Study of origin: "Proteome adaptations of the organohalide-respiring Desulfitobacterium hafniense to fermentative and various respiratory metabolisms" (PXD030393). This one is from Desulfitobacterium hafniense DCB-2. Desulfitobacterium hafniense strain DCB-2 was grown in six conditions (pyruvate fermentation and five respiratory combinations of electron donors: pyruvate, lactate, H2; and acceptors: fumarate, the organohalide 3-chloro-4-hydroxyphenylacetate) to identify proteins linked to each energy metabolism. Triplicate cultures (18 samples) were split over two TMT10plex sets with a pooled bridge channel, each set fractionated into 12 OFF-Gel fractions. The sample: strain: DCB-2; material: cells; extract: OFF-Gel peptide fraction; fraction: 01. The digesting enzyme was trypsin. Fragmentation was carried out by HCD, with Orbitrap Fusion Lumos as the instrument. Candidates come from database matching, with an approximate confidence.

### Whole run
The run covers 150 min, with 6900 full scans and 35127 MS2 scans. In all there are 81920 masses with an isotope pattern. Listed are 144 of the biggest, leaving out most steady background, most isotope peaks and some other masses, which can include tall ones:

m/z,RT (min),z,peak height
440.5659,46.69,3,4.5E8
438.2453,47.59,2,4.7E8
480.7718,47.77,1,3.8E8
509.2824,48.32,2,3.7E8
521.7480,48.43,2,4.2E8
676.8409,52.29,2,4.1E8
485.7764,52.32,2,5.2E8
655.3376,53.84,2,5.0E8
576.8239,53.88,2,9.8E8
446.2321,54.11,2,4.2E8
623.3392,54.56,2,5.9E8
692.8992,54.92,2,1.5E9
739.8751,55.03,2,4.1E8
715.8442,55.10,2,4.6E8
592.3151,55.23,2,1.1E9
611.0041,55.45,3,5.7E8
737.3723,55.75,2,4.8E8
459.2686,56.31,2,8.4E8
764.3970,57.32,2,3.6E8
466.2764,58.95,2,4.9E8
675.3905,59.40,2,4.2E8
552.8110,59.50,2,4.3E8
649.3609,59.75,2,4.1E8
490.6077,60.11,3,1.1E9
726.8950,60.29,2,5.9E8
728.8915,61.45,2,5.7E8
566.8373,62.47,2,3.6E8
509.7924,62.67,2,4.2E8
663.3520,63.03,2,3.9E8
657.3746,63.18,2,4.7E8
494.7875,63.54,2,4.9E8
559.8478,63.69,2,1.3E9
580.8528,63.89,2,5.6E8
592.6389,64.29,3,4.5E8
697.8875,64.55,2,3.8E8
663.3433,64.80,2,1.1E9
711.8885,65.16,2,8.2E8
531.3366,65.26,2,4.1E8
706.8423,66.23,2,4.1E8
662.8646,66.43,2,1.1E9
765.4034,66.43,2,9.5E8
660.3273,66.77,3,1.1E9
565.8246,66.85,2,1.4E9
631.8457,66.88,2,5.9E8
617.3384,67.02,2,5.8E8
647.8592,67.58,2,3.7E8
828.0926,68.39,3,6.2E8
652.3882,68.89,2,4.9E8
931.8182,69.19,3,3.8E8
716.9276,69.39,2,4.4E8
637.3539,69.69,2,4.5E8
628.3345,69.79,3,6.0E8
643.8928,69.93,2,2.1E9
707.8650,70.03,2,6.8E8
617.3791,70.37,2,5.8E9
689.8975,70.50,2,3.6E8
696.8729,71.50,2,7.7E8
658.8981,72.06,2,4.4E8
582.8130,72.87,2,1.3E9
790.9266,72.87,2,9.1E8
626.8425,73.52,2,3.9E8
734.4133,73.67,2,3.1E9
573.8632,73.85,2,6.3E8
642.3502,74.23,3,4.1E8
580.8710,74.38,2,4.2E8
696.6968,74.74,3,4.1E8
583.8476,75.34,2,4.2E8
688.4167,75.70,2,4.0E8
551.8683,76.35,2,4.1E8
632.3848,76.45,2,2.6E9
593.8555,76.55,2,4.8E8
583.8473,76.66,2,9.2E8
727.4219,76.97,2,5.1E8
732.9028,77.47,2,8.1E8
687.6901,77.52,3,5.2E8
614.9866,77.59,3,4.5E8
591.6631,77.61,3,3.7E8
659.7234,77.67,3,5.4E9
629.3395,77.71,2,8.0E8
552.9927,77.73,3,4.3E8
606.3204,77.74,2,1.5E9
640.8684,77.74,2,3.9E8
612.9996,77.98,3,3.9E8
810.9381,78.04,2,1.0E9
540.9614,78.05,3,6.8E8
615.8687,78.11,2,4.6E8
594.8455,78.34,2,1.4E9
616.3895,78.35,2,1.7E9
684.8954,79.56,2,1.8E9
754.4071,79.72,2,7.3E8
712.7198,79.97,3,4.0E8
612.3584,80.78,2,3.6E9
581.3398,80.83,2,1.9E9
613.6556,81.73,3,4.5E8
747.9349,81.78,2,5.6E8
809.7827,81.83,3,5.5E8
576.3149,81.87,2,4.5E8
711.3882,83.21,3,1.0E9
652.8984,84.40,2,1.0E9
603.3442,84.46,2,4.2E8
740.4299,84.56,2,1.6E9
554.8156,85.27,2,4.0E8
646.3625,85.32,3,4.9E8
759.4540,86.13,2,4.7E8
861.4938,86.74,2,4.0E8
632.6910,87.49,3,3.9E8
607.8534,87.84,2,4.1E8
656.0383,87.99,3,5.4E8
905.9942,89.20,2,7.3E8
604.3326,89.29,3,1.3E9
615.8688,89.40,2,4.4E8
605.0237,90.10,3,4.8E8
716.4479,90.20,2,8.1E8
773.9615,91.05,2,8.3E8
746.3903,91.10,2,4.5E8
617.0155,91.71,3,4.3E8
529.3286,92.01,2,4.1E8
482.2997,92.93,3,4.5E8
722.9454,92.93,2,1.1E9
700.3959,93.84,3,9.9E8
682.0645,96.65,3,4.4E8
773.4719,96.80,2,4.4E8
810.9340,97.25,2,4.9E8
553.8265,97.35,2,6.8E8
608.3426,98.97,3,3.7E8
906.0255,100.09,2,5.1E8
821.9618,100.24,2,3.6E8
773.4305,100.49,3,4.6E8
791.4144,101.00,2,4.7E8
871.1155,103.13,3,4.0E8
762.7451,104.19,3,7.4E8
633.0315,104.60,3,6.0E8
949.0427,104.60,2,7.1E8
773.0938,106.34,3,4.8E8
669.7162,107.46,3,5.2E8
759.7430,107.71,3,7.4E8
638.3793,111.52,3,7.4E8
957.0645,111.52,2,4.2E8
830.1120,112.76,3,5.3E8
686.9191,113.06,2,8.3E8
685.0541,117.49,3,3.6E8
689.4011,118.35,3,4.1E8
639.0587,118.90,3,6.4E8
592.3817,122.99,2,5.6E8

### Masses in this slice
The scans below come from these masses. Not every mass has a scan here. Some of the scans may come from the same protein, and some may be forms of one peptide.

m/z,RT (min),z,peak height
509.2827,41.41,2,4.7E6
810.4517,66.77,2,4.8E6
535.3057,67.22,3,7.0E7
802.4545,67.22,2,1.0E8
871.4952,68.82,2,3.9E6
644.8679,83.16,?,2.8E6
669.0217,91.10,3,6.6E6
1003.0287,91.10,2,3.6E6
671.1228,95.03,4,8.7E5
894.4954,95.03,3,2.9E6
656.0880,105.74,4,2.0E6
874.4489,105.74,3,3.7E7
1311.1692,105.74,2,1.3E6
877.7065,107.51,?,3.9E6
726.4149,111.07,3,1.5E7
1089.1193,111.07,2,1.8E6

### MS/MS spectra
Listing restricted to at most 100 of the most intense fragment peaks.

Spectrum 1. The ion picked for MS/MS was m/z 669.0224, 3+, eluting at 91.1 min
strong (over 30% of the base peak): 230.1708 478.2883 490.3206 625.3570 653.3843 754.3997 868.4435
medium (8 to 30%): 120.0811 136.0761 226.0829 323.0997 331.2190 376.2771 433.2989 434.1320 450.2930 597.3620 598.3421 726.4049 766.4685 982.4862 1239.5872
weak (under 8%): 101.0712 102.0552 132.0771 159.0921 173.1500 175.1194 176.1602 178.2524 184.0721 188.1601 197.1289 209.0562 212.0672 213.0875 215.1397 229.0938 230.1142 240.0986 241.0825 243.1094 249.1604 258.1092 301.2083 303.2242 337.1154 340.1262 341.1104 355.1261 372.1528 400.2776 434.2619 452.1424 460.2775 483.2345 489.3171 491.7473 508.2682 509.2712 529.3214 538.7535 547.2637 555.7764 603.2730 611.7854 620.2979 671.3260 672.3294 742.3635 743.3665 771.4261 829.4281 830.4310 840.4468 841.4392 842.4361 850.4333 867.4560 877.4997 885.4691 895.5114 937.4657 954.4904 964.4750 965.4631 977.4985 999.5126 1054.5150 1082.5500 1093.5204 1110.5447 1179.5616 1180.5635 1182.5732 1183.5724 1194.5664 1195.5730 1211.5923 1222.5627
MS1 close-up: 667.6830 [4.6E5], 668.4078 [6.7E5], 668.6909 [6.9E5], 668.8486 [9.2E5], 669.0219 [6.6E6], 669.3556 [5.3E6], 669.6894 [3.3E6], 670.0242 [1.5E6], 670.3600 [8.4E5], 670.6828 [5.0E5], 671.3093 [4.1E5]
ID: [+229.1629]-TFFENNQELYGGK[+229.1629] (0.99)
What each peak is:
101.07	imm Q
102.06	imm E
120.08	imm F
136.08	imm Y
229.09	internal-NN
230.11	internal-QE-CO
230.17	cleaved tag
240.10	internal-QE-H2O
243.11	internal-NQ
258.11	internal-QE
303.22	a1
331.22	b1
372.15	internal-NQE
376.28	y1
433.30	y2
450.29	a2
460.28	b2-H2O
478.29	b2
490.32	y3
597.36	a3
625.36	b3
653.38	y4
726.40	a4
754.40	b4
766.47	y5
840.45	a5
850.43	b5-H2O
868.44	b5
877.50	y6-H2O
895.51	y6
954.49	a6
964.48	b6-H2O
965.46	b6-NH3
982.49	b6
1082.55	a7
1093.52	b7-NH3
1110.54	b7
1211.59	a8
1222.56	b8-NH3
1239.59	b8

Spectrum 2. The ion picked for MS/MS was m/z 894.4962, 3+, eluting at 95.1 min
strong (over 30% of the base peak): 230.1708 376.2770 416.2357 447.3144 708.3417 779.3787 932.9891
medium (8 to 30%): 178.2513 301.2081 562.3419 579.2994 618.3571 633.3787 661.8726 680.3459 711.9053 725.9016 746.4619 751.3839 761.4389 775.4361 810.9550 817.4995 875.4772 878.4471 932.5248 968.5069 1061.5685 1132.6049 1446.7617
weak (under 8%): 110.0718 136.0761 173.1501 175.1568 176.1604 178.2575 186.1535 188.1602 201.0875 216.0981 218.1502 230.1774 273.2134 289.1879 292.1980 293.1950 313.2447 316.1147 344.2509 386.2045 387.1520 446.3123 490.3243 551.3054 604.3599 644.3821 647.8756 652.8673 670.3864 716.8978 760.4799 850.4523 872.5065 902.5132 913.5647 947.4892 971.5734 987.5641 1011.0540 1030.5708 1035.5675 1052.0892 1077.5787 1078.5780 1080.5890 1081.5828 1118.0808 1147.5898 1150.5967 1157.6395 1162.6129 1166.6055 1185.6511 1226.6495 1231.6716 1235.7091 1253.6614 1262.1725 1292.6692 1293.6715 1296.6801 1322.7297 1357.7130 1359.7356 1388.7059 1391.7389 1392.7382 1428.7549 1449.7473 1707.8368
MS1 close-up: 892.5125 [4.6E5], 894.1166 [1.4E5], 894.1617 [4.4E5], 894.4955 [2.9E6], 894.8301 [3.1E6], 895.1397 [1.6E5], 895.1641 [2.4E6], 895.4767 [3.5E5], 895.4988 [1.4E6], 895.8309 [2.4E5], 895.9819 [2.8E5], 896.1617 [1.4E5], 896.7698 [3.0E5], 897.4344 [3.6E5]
ID: [+229.1629]-ADYEAVK[+229.1629]SQVAEDALADAK[+229.1629] (0.99)
What each peak is:
136.08	imm Y
201.09	internal-EA
216.10	internal-SQ
230.17	cleaved tag
273.21	a1
301.21	b1
316.11	internal-AED
376.28	y1
386.20	internal-SQVA
387.15	internal-AEDA
416.24	b2
447.31	y2
551.31	a3
562.34	y3
579.30	b3
618.36	b7^2+
633.38	y4
652.87	b8-H2O^2+
661.87	b8^2+
680.35	a4
708.34	b4
716.90	b9-H2O^2+
725.90	b9^2+
746.46	y5
751.38	a5
775.44	b10^2+
779.38	b5
810.96	b11^2+
817.50	y6
850.45	a6
875.48	b12^2+
878.45	b6
902.51	y13^2+
932.52	y7
932.99	b13^2+
968.51	b14^2+
987.56	y15^2+
1052.09	y16^2+
1061.57	y8
1118.08	b17^2+
1132.60	y9
1231.67	y10
1235.71	b7
1322.73	b8
1359.74	y11
1428.75	y12-H2O
1446.76	y12

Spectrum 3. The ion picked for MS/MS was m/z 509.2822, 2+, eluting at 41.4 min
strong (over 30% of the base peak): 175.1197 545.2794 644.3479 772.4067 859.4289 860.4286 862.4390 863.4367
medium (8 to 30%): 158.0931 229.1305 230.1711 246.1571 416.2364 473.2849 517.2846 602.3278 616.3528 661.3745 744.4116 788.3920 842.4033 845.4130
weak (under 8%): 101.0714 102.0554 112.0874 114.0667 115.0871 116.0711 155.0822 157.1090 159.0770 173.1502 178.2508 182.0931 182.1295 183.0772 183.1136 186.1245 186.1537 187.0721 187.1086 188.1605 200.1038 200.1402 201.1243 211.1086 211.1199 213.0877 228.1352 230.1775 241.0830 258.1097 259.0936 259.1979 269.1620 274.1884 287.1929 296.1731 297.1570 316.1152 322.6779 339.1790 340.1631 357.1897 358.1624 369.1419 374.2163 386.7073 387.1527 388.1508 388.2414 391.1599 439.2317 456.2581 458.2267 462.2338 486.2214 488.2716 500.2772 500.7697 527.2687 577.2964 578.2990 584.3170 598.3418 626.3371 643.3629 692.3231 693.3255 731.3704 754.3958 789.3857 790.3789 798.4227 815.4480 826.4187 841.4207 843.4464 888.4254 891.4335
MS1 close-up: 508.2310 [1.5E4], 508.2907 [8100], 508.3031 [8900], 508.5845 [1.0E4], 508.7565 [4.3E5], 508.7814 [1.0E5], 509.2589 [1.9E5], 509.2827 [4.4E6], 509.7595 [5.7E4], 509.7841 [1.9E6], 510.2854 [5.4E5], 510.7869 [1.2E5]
ID: [+229.1629]-GEEVQAR (0.99)
What each peak is:
101.07	imm Q
102.06	imm E
112.09	imm R-NH3
157.11	y1-H2O
158.09	y1-NH3
175.12	y1
200.10	internal-QA
200.14	internal-VQ-CO
228.14	internal-VQ
229.13	y2-NH3
230.17	cleaved tag
241.08	internal-EE-H2O
246.16	y2
259.09	internal-EE
259.20	a1
287.19	b1
357.19	y3-NH3
358.16	internal-EEV
374.22	y3
388.24	a2
416.24	b2
456.26	y4-NH3
473.28	y4
486.22	internal-EEVQ
500.28	precursor-H2O^2+
500.77	precursor-NH3^2+
517.28	a3
527.27	b3-H2O
545.28	b3
584.32	y5-H2O
602.33	y5
616.35	a4
626.34	b4-H2O
644.35	b4
731.37	y6
744.41	a5
754.40	b5-H2O
772.41	b5
815.45	a6
826.42	b6-NH3
843.45	b6

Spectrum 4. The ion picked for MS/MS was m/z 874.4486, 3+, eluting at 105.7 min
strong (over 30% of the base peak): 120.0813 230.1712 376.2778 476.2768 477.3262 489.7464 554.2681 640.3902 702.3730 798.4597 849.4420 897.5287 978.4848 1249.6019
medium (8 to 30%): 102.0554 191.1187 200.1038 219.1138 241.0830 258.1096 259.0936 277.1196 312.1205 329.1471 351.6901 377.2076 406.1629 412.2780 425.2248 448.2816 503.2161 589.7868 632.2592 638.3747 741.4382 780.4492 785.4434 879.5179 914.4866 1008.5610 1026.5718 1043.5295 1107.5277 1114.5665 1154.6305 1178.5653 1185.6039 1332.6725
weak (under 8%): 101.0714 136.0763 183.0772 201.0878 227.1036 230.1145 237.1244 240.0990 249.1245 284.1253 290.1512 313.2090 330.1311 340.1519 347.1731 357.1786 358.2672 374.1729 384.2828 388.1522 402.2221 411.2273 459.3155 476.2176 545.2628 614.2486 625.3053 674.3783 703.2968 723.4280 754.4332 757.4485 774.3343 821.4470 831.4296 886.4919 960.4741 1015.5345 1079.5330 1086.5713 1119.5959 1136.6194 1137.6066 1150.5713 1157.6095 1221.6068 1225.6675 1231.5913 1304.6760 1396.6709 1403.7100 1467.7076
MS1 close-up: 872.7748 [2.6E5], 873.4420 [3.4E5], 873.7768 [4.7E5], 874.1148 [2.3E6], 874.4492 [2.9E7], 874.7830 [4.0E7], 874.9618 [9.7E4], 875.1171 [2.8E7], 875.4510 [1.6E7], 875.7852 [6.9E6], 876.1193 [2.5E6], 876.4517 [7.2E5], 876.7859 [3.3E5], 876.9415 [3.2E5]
ID: [+229.1629]-M[+15.9949]VPEFEEAAFAQEVGTYTK[+229.1629] (0.99)
What each peak is:
101.07	imm Q
102.06	imm E
120.08	imm F
136.08	imm Y
183.08	internal-EA-H2O
191.12	internal-AF-CO
200.10	internal-AQ
201.09	internal-EA
219.11	internal-AF
227.10	internal-PE
230.11	internal-QE-CO
230.17	cleaved tag
240.10	internal-QE-H2O
241.08	internal-EE-H2O
249.12	internal-EF-CO
258.11	internal-QE
259.09	internal-EE
277.12	internal-EF
290.15	internal-AAF
312.12	internal-EEA-H2O
329.15	internal-AQE
330.13	internal-EEA
347.17	internal-FAQ
357.18	internal-QEV
358.27	y1-H2O
374.17	internal-PEF
376.28	y1
377.21	b1
388.15	internal-EFE-H2O
406.16	internal-EFE
412.28	b2-CH4SO
448.28	a2
459.32	y2-H2O
476.22	internal-FAQE
476.28	b2
477.33	y2
503.22	internal-PEFE
632.26	internal-PEFEE
638.37	b4-CH4SO
640.39	y3
674.38	a4
702.37	b4
703.30	internal-PEFEEA
723.43	y4-H2O
741.44	y4
780.45	y5-H2O
785.44	b5-CH4SO
798.46	y5
821.45	a5
831.43	b5-H2O
849.44	b5
879.52	y6-H2O
897.53	y6
914.49	b6-CH4SO
978.48	b6
1008.56	y7-H2O
1026.57	y7
1043.53	b7-CH4SO
1079.53	a7
1107.53	b7
1114.57	y18-NH3^2+
1136.62	y8-H2O
1137.61	y8-NH3
1150.57	a8
1154.63	y8
1178.57	b8
1185.60	b9-CH4SO
1221.61	a9
1225.67	y9
1231.59	b9-H2O
1249.60	b9
1332.67	b10-CH4SO
1396.67	b10
1403.71	b11-CH4SO
1467.71	b11

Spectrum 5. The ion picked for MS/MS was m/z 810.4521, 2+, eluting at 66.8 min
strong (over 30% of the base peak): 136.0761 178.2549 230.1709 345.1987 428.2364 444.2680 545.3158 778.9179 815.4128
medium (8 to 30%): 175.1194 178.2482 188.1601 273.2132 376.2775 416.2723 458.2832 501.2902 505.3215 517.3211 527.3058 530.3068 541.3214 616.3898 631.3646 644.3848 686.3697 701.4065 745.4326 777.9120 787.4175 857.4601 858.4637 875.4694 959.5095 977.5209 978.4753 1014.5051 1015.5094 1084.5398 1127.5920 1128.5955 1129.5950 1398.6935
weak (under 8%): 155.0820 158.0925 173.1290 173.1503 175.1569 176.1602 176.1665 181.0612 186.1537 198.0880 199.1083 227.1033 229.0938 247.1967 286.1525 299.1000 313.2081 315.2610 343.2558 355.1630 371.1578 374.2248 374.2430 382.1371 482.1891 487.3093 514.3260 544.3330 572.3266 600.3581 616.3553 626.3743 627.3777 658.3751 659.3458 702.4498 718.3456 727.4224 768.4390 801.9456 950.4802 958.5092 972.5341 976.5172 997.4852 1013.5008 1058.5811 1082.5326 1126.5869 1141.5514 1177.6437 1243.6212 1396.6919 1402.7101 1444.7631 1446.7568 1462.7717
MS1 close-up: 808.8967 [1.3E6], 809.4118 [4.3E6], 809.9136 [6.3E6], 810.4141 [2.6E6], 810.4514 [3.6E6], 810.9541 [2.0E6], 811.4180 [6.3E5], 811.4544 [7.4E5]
ID: [+229.1629]-DVTVTP[+15.9949]EQEK[+229.1629] (0.70)
What each peak is:
230.17	cleaved tag
345.20	b1
371.16	internal-P[+15.9949]EQ
376.28	y1
416.27	a2
444.27	b2
487.31	y2-H2O
505.32	y2
517.32	a3
527.31	b3-H2O
545.32	b3
616.36	y3-NH3
616.39	a4
626.37	b4-H2O
644.38	b4
727.42	b5-H2O
745.43	b5
801.95	precursor-NH3^2+
857.46	y5-H2O
875.47	y5
958.51	y6-H2O
976.52	y6

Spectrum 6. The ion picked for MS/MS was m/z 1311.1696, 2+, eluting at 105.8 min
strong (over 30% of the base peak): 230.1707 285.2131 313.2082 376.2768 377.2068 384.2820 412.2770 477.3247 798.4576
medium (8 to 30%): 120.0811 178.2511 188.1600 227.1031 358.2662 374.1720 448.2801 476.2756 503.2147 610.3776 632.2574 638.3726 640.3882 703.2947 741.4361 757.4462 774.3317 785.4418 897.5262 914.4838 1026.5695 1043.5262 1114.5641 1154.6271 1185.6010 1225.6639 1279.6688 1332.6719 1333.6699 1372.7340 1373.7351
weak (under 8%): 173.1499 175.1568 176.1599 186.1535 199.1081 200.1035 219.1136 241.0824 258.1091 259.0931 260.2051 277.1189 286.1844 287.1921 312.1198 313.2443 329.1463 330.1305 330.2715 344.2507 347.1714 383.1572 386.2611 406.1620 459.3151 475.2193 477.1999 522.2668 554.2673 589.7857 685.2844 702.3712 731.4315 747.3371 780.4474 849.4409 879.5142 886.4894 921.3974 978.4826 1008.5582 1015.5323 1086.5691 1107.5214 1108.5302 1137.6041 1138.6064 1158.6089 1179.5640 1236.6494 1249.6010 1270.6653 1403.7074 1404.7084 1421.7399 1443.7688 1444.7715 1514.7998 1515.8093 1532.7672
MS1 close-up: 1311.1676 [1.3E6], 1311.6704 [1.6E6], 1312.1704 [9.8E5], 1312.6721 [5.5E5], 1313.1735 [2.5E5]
The same neutral mass as scan 4, at another charge and at about the same time. Shared peaks include scan 4's y2, y3, y4, y5, y6, y7, y8 and y9.
ID: [+229.1629]-M[+15.9949]VPEFEEAAFAQEVGTYTK[+229.1629] (0.99)
What each peak is:
120.08	imm F
230.17	cleaved tag
312.12	internal-EEA-H2O
329.15	internal-AQE
330.13	internal-EEA
347.17	internal-FAQ
358.27	y1-H2O
374.17	internal-PEF
376.28	y1
377.21	b1
406.16	internal-EFE
412.28	b2-CH4SO
448.28	a2
459.32	y2-H2O
476.28	b2
477.20	internal-FEEA
477.32	y2
503.21	internal-PEFE
632.26	internal-PEFEE
638.37	b4-CH4SO
640.39	y3
702.37	b4
703.29	internal-PEFEEA
741.44	y4
780.45	y5-H2O
785.44	b5-CH4SO
798.46	y5
849.44	b5
879.51	y6-H2O
897.53	y6
914.48	b6-CH4SO
978.48	b6
1008.56	y7-H2O
1026.57	y7
1043.53	b7-CH4SO
1107.52	b7
1108.53	b7 13C
1114.56	y18-NH3^2+
1137.60	y8-NH3
1138.61	y8-NH3 13C
1154.63	y8
1185.60	b9-CH4SO
1225.66	y9
1249.60	b9
1332.67	b10-CH4SO
1333.67	b10-CH4SO 13C
1372.73	y10
1373.74	y10 13C
1403.71	b11-CH4SO
1443.77	y11
1444.77	y11 13C
1514.80	y12

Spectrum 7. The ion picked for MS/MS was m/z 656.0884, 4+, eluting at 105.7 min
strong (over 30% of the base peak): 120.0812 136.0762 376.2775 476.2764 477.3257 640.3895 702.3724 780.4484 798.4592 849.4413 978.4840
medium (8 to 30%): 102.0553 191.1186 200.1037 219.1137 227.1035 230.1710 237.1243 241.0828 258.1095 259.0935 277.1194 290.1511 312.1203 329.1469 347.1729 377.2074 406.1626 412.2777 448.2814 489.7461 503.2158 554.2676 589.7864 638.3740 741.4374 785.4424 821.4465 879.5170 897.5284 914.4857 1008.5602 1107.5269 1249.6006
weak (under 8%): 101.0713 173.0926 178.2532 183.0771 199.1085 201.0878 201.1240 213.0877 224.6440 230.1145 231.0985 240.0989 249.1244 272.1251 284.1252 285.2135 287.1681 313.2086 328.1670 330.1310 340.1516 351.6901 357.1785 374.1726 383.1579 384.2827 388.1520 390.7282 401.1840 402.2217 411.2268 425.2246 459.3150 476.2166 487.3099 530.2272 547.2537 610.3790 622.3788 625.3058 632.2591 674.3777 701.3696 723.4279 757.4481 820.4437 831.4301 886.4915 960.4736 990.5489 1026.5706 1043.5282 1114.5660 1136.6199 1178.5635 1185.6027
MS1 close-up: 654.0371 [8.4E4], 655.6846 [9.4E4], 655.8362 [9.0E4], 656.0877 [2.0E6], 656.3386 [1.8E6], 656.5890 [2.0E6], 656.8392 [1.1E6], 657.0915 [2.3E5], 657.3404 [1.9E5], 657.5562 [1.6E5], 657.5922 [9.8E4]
Same neutral mass as scan 6, at another charge and at about the same time. Recurring here: scan 6's b9, y1, y2, y3, y4, y5, y6 and y7.
ID: [+229.1629]-M[+15.9949]VPEFEEAAFAQEVGTYTK[+229.1629] (0.99)
What each peak is:
101.07	imm Q
102.06	imm E
120.08	imm F
136.08	imm Y
173.09	internal-EA-CO
183.08	internal-EA-H2O
191.12	internal-AF-CO
199.11	internal-PE-CO
200.10	internal-AQ
201.09	internal-EA
219.11	internal-AF
227.10	internal-PE
230.11	internal-QE-CO
230.17	cleaved tag
231.10	internal-EE-CO
240.10	internal-QE-H2O
241.08	internal-EE-H2O
249.12	internal-EF-CO
258.11	internal-QE
259.09	internal-EE
272.13	internal-EAA
277.12	internal-EF
290.15	internal-AAF
312.12	internal-EEA-H2O
329.15	internal-AQE
330.13	internal-EEA
347.17	internal-FAQ
357.18	internal-QEV
374.17	internal-PEF
376.28	y1
377.21	b1
388.15	internal-EFE-H2O
390.73	y5-H2O^2+
406.16	internal-EFE
412.28	b2-CH4SO
448.28	a2
459.32	y2-H2O
476.22	internal-FAQE
476.28	b2
477.33	y2
503.22	internal-PEFE
622.38	y3-H2O
632.26	internal-PEFEE
638.37	b4-CH4SO
640.39	y3
674.38	a4
702.37	b4
723.43	y4-H2O
741.44	y4
780.45	y5-H2O
785.44	b5-CH4SO
798.46	y5
821.45	a5
831.43	b5-H2O
849.44	b5
879.52	y6-H2O
897.53	y6
914.49	b6-CH4SO
978.48	b6
1008.56	y7-H2O
1026.57	y7
1043.53	b7-CH4SO
1107.53	b7
1114.57	y18-NH3^2+
1136.62	y8-H2O
1178.56	b8
1185.60	b9-CH4SO
1249.60	b9

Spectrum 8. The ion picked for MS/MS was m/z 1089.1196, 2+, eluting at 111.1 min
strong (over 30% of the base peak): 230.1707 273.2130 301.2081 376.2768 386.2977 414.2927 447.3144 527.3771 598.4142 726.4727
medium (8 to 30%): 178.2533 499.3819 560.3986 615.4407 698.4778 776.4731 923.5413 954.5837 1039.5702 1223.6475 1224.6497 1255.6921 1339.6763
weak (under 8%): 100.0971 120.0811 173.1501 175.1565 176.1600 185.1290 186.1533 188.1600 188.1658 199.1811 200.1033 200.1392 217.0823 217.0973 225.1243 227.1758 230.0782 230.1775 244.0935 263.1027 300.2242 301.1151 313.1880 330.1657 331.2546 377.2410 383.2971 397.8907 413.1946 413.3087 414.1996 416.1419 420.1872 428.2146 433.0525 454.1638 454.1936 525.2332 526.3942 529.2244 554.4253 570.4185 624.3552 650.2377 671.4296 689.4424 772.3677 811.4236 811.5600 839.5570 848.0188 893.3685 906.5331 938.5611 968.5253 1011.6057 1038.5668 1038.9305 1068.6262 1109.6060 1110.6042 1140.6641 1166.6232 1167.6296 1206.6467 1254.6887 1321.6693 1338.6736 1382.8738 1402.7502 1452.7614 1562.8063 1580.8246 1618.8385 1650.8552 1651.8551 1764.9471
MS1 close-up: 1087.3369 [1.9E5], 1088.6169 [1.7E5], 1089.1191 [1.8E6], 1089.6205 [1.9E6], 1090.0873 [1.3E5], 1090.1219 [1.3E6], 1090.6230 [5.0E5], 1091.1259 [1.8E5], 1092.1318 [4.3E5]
ID: [+229.1629]-AIIAQLDGGADFSELAK[+229.1629] (0.99)
What each peak is:
120.08	imm F
185.13	internal-IA
199.18	internal-II-CO
200.10	internal-AQ
217.08	internal-SE
227.18	internal-II
230.08	internal-DGG
230.17	cleaved tag
244.09	internal-GAD
263.10	internal-DF
273.21	a1
301.12	internal-DGGA
301.21	b1
313.19	internal-IAQ
330.17	internal-SEL
376.28	y1
386.30	a2
414.20	internal-QLDG
414.29	b2
428.21	internal-AQLD
447.31	y2
499.38	a3
527.38	b3
560.40	y3
570.42	a4
598.41	b4
671.43	y4-H2O
689.44	y4
698.48	a5
726.47	b5
776.47	y5
811.56	a6
839.56	b6
923.54	y6
954.58	b7
1011.61	b8
1038.57	y7
1039.57	y7 13C
1068.63	b9
1109.61	y8
1166.62	y9
1167.63	y9 13C
1223.65	y10
1224.65	y10 13C
1254.69	b11
1255.69	b11 13C
1338.67	y11
1339.68	y11 13C
1562.81	y13-NH3
1650.86	y14
1651.86	y14 13C

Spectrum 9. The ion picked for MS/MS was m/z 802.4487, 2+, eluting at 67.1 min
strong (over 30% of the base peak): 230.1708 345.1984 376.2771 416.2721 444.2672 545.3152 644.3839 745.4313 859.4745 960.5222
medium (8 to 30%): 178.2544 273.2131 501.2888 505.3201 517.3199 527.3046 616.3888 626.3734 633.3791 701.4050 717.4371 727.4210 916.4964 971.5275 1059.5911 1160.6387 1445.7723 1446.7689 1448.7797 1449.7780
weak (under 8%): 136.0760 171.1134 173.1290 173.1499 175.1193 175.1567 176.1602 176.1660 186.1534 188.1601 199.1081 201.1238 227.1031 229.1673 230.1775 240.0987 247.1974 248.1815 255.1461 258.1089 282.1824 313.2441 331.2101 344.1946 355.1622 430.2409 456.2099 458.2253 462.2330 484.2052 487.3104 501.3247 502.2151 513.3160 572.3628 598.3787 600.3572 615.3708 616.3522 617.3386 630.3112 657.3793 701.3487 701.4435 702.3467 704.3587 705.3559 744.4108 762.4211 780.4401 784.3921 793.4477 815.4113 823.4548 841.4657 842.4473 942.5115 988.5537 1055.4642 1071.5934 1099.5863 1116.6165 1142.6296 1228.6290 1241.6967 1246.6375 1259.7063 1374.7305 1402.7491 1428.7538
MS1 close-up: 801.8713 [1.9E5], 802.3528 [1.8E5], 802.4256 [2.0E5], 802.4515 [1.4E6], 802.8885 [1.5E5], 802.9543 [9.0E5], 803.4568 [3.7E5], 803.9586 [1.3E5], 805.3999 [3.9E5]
ID: [+229.1629]-DVTVTPEQEK[+229.1629] (0.90)
What each peak is:
171.11	internal-TP-CO
173.13	internal-VT-CO
199.11	internal-TP
201.12	internal-VT
227.10	internal-PE
230.17	cleaved tag
240.10	internal-EQ-H2O
258.11	internal-EQ
345.20	b1
355.16	internal-PEQ
376.28	y1
416.27	a2
430.24	y5^2+
444.27	b2
456.21	internal-TPEQ
484.21	internal-PEQE
487.31	y2-H2O
505.32	y2
517.32	a3
527.30	b3-H2O
545.32	b3
615.37	y3-H2O
616.35	y3-NH3
616.39	a4
626.37	b4-H2O
633.38	y3
644.38	b4
717.44	a5
727.42	b5-H2O
744.41	y4-H2O
745.43	b5
762.42	y4
793.45	precursor-H2O^2+
841.47	y5-H2O
842.45	y5-NH3
859.47	y5
942.51	y6-H2O
960.52	y6
971.53	b7
1059.59	y7
1071.59	a8
1099.59	b8
1142.63	y8-H2O
1160.64	y8
1228.63	b9
1241.70	y9-H2O
1259.71	y9

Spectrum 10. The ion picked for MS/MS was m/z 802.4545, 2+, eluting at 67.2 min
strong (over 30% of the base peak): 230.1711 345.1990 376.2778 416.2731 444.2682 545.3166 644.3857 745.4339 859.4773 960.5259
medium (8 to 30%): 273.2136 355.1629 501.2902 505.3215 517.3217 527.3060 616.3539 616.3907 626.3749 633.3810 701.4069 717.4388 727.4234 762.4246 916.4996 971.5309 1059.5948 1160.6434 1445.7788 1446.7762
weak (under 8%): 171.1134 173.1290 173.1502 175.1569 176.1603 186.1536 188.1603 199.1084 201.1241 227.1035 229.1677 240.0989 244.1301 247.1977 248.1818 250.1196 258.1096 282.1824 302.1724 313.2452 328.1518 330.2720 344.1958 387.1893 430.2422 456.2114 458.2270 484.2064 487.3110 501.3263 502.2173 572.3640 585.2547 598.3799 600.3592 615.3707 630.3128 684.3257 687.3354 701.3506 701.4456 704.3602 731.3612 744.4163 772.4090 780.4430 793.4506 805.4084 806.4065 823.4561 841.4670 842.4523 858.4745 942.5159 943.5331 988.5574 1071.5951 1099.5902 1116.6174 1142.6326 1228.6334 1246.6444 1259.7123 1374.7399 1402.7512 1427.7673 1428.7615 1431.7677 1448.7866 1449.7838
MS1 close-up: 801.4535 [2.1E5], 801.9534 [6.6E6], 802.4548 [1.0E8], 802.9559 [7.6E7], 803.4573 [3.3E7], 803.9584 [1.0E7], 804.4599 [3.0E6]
Same precursor as scan 9 and at about the same time. Recurring here: that scan's y3, y4, y5, y5^2+, y6, y7, y8 and y9.
ID: [+229.1629]-DVTVTPEQEK[+229.1629] (0.99)
What each peak is:
171.11	internal-TP-CO
173.13	internal-VT-CO
199.11	internal-TP
201.12	internal-VT
227.10	internal-PE
230.17	cleaved tag
240.10	internal-EQ-H2O
258.11	internal-EQ
302.17	internal-TVT
328.15	internal-TPE
345.20	b1
355.16	internal-PEQ
376.28	y1
416.27	a2
430.24	y5^2+
444.27	b2
456.21	internal-TPEQ
484.21	internal-PEQE
487.31	y2-H2O
505.32	y2
517.32	a3
527.31	b3-H2O
545.32	b3
615.37	y3-H2O
616.35	y3-NH3
616.39	a4
626.37	b4-H2O
633.38	y3
644.39	b4
717.44	a5
727.42	b5-H2O
744.42	y4-H2O
745.43	b5
762.42	y4
793.45	precursor-H2O^2+
841.47	y5-H2O
842.45	y5-NH3
859.48	y5
942.52	y6-H2O
943.53	a7
960.53	y6
971.53	b7
1059.59	y7
1071.60	a8
1099.59	b8
1142.63	y8-H2O
1160.64	y8
1228.63	b9
1259.71	y9

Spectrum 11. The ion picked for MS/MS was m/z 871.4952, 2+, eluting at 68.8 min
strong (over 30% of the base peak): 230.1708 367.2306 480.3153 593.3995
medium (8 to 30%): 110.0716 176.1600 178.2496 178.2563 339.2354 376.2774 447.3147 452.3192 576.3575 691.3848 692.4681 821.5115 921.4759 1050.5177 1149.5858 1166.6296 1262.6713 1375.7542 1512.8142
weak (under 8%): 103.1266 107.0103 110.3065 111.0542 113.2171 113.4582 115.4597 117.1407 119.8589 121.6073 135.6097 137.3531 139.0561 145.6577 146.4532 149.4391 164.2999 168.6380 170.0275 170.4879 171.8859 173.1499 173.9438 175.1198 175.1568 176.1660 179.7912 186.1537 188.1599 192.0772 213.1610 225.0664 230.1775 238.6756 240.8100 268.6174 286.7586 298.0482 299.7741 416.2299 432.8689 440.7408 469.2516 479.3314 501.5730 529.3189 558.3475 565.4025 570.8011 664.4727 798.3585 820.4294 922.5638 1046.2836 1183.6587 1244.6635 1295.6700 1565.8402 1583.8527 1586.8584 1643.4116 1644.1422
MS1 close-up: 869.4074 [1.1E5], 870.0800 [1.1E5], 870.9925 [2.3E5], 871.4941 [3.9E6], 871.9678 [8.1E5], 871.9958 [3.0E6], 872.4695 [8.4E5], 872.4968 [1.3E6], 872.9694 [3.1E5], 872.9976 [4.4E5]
ID: [+229.1629]-HILVETEDEAK[+229.1629] (0.99)
What each peak is:
110.07	imm H
213.16	internal-LV
230.17	cleaved tag
339.24	a1
367.23	b1
376.28	y1
447.31	y2
452.32	a2
480.32	b2
558.35	y3-H2O
565.40	a3
576.36	y3
593.40	b3
664.47	a4
691.38	y4
692.47	b4
820.43	y5
821.51	b5
921.48	y6
922.56	b6
1050.52	y7
1149.59	y8
1166.63	b8
1244.66	y9-H2O
1262.67	y9
1295.67	b9
1375.75	y10

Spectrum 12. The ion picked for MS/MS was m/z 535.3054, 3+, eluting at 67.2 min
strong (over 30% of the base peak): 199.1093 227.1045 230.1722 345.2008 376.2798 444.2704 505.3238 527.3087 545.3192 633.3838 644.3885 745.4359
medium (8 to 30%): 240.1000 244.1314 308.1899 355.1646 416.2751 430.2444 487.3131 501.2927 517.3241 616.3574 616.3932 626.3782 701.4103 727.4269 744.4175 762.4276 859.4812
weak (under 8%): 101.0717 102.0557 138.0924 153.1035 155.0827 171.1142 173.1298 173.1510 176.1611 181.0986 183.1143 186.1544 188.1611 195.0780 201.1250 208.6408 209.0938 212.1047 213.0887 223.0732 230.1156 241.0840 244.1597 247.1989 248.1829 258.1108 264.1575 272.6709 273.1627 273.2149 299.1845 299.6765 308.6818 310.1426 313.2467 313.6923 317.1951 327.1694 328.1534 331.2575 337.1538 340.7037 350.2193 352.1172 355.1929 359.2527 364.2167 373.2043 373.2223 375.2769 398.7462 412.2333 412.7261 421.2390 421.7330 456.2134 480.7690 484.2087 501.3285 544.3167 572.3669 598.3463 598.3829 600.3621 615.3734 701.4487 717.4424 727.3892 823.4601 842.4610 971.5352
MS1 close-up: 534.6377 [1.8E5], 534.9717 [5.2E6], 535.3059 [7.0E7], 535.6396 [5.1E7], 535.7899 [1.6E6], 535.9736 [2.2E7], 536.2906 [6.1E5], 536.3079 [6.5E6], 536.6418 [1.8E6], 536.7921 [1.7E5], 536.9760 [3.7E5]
The same neutral mass as scan 10, at another charge and at about the same time. Recurring here: scan 10's b5, b7, y1, y2, y3, y4, y5 and y5^2+.
ID: [+229.1629]-DVTVTPEQEK[+229.1629] (0.99)
What each peak is:
101.07	imm Q
102.06	imm E
171.11	internal-TP-CO
173.13	internal-VT-CO
181.10	internal-TP-H2O
183.11	internal-VT-H2O
199.11	internal-TP
201.13	internal-VT
209.09	internal-PE-H2O
227.10	internal-PE
230.12	internal-EQ-CO
230.17	cleaved tag
240.10	internal-EQ-H2O
244.16	y2-H2O^2+
258.11	internal-EQ
308.19	y3-H2O^2+
308.68	y3-NH3^2+
310.14	internal-TPE-H2O
317.20	y3^2+
328.15	internal-TPE
337.15	internal-PEQ-H2O
345.20	b1
355.16	internal-PEQ
359.25	y1-NH3
373.20	y4-NH3^2+
376.28	y1
416.28	a2
421.24	y5-H2O^2+
421.73	y5-NH3^2+
430.24	y5^2+
444.27	b2
456.21	internal-TPEQ
480.77	y6^2+
484.21	internal-PEQE
487.31	y2-H2O
505.32	y2
517.32	a3
527.31	b3-H2O
545.32	b3
615.37	y3-H2O
616.36	y3-NH3
616.39	a4
626.38	b4-H2O
633.38	y3
644.39	b4
717.44	a5
727.43	b5-H2O
744.42	y4-H2O
745.44	b5
762.43	y4
842.46	y5-NH3
859.48	y5
971.54	b7

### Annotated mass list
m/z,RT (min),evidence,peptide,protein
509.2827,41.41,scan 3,[+229.1629]-GEEVQAR,peptidylprolyl isomerase (B8FZB8)
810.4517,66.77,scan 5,[+229.1629]-DVTVTP[+15.9949]EQEK[+229.1629] (uncertain),"peptidylprolyl isomerase (B8FZB8), if the peptide is right"
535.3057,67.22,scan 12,[+229.1629]-DVTVTPEQEK[+229.1629],peptidylprolyl isomerase (B8FZB8)
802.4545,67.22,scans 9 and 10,[+229.1629]-DVTVTPEQEK[+229.1629],peptidylprolyl isomerase (B8FZB8)
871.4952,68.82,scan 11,[+229.1629]-HILVETEDEAK[+229.1629],peptidylprolyl isomerase (B8FZB8)
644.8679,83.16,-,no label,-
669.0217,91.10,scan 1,[+229.1629]-TFFENNQELYGGK[+229.1629],peptidylprolyl isomerase (B8FZB8)
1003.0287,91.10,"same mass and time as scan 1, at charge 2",[+229.1629]-TFFENNQELYGGK[+229.1629],peptidylprolyl isomerase (B8FZB8)
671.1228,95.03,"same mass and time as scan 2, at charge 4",[+229.1629]-ADYEAVK[+229.1629]SQVAEDALADAK[+229.1629],peptidylprolyl isomerase (B8FZB8)
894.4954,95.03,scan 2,[+229.1629]-ADYEAVK[+229.1629]SQVAEDALADAK[+229.1629],peptidylprolyl isomerase (B8FZB8)
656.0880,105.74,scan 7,[+229.1629]-M[+15.9949]VPEFEEAAFAQEVGTYTK[+229.1629],peptidylprolyl isomerase (B8FZB8)
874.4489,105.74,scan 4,[+229.1629]-M[+15.9949]VPEFEEAAFAQEVGTYTK[+229.1629],peptidylprolyl isomerase (B8FZB8)
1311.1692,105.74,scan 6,[+229.1629]-M[+15.9949]VPEFEEAAFAQEVGTYTK[+229.1629],peptidylprolyl isomerase (B8FZB8)
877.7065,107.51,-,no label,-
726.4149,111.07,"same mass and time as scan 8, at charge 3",[+229.1629]-AIIAQLDGGADFSELAK[+229.1629],peptidylprolyl isomerase (B8FZB8)
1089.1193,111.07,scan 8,[+229.1629]-AIIAQLDGGADFSELAK[+229.1629],peptidylprolyl isomerase (B8FZB8)

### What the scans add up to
- Scans 1, 2, 3, 4, 6, 7, 8, 9, 10, 11 and 12: 7 peptides of peptidylprolyl isomerase (Dhaf_0132, B8FZB8). These scans cover residues 147-204, 227-245 and 268-286 of its 315 residues. Scan 5 may belong here too.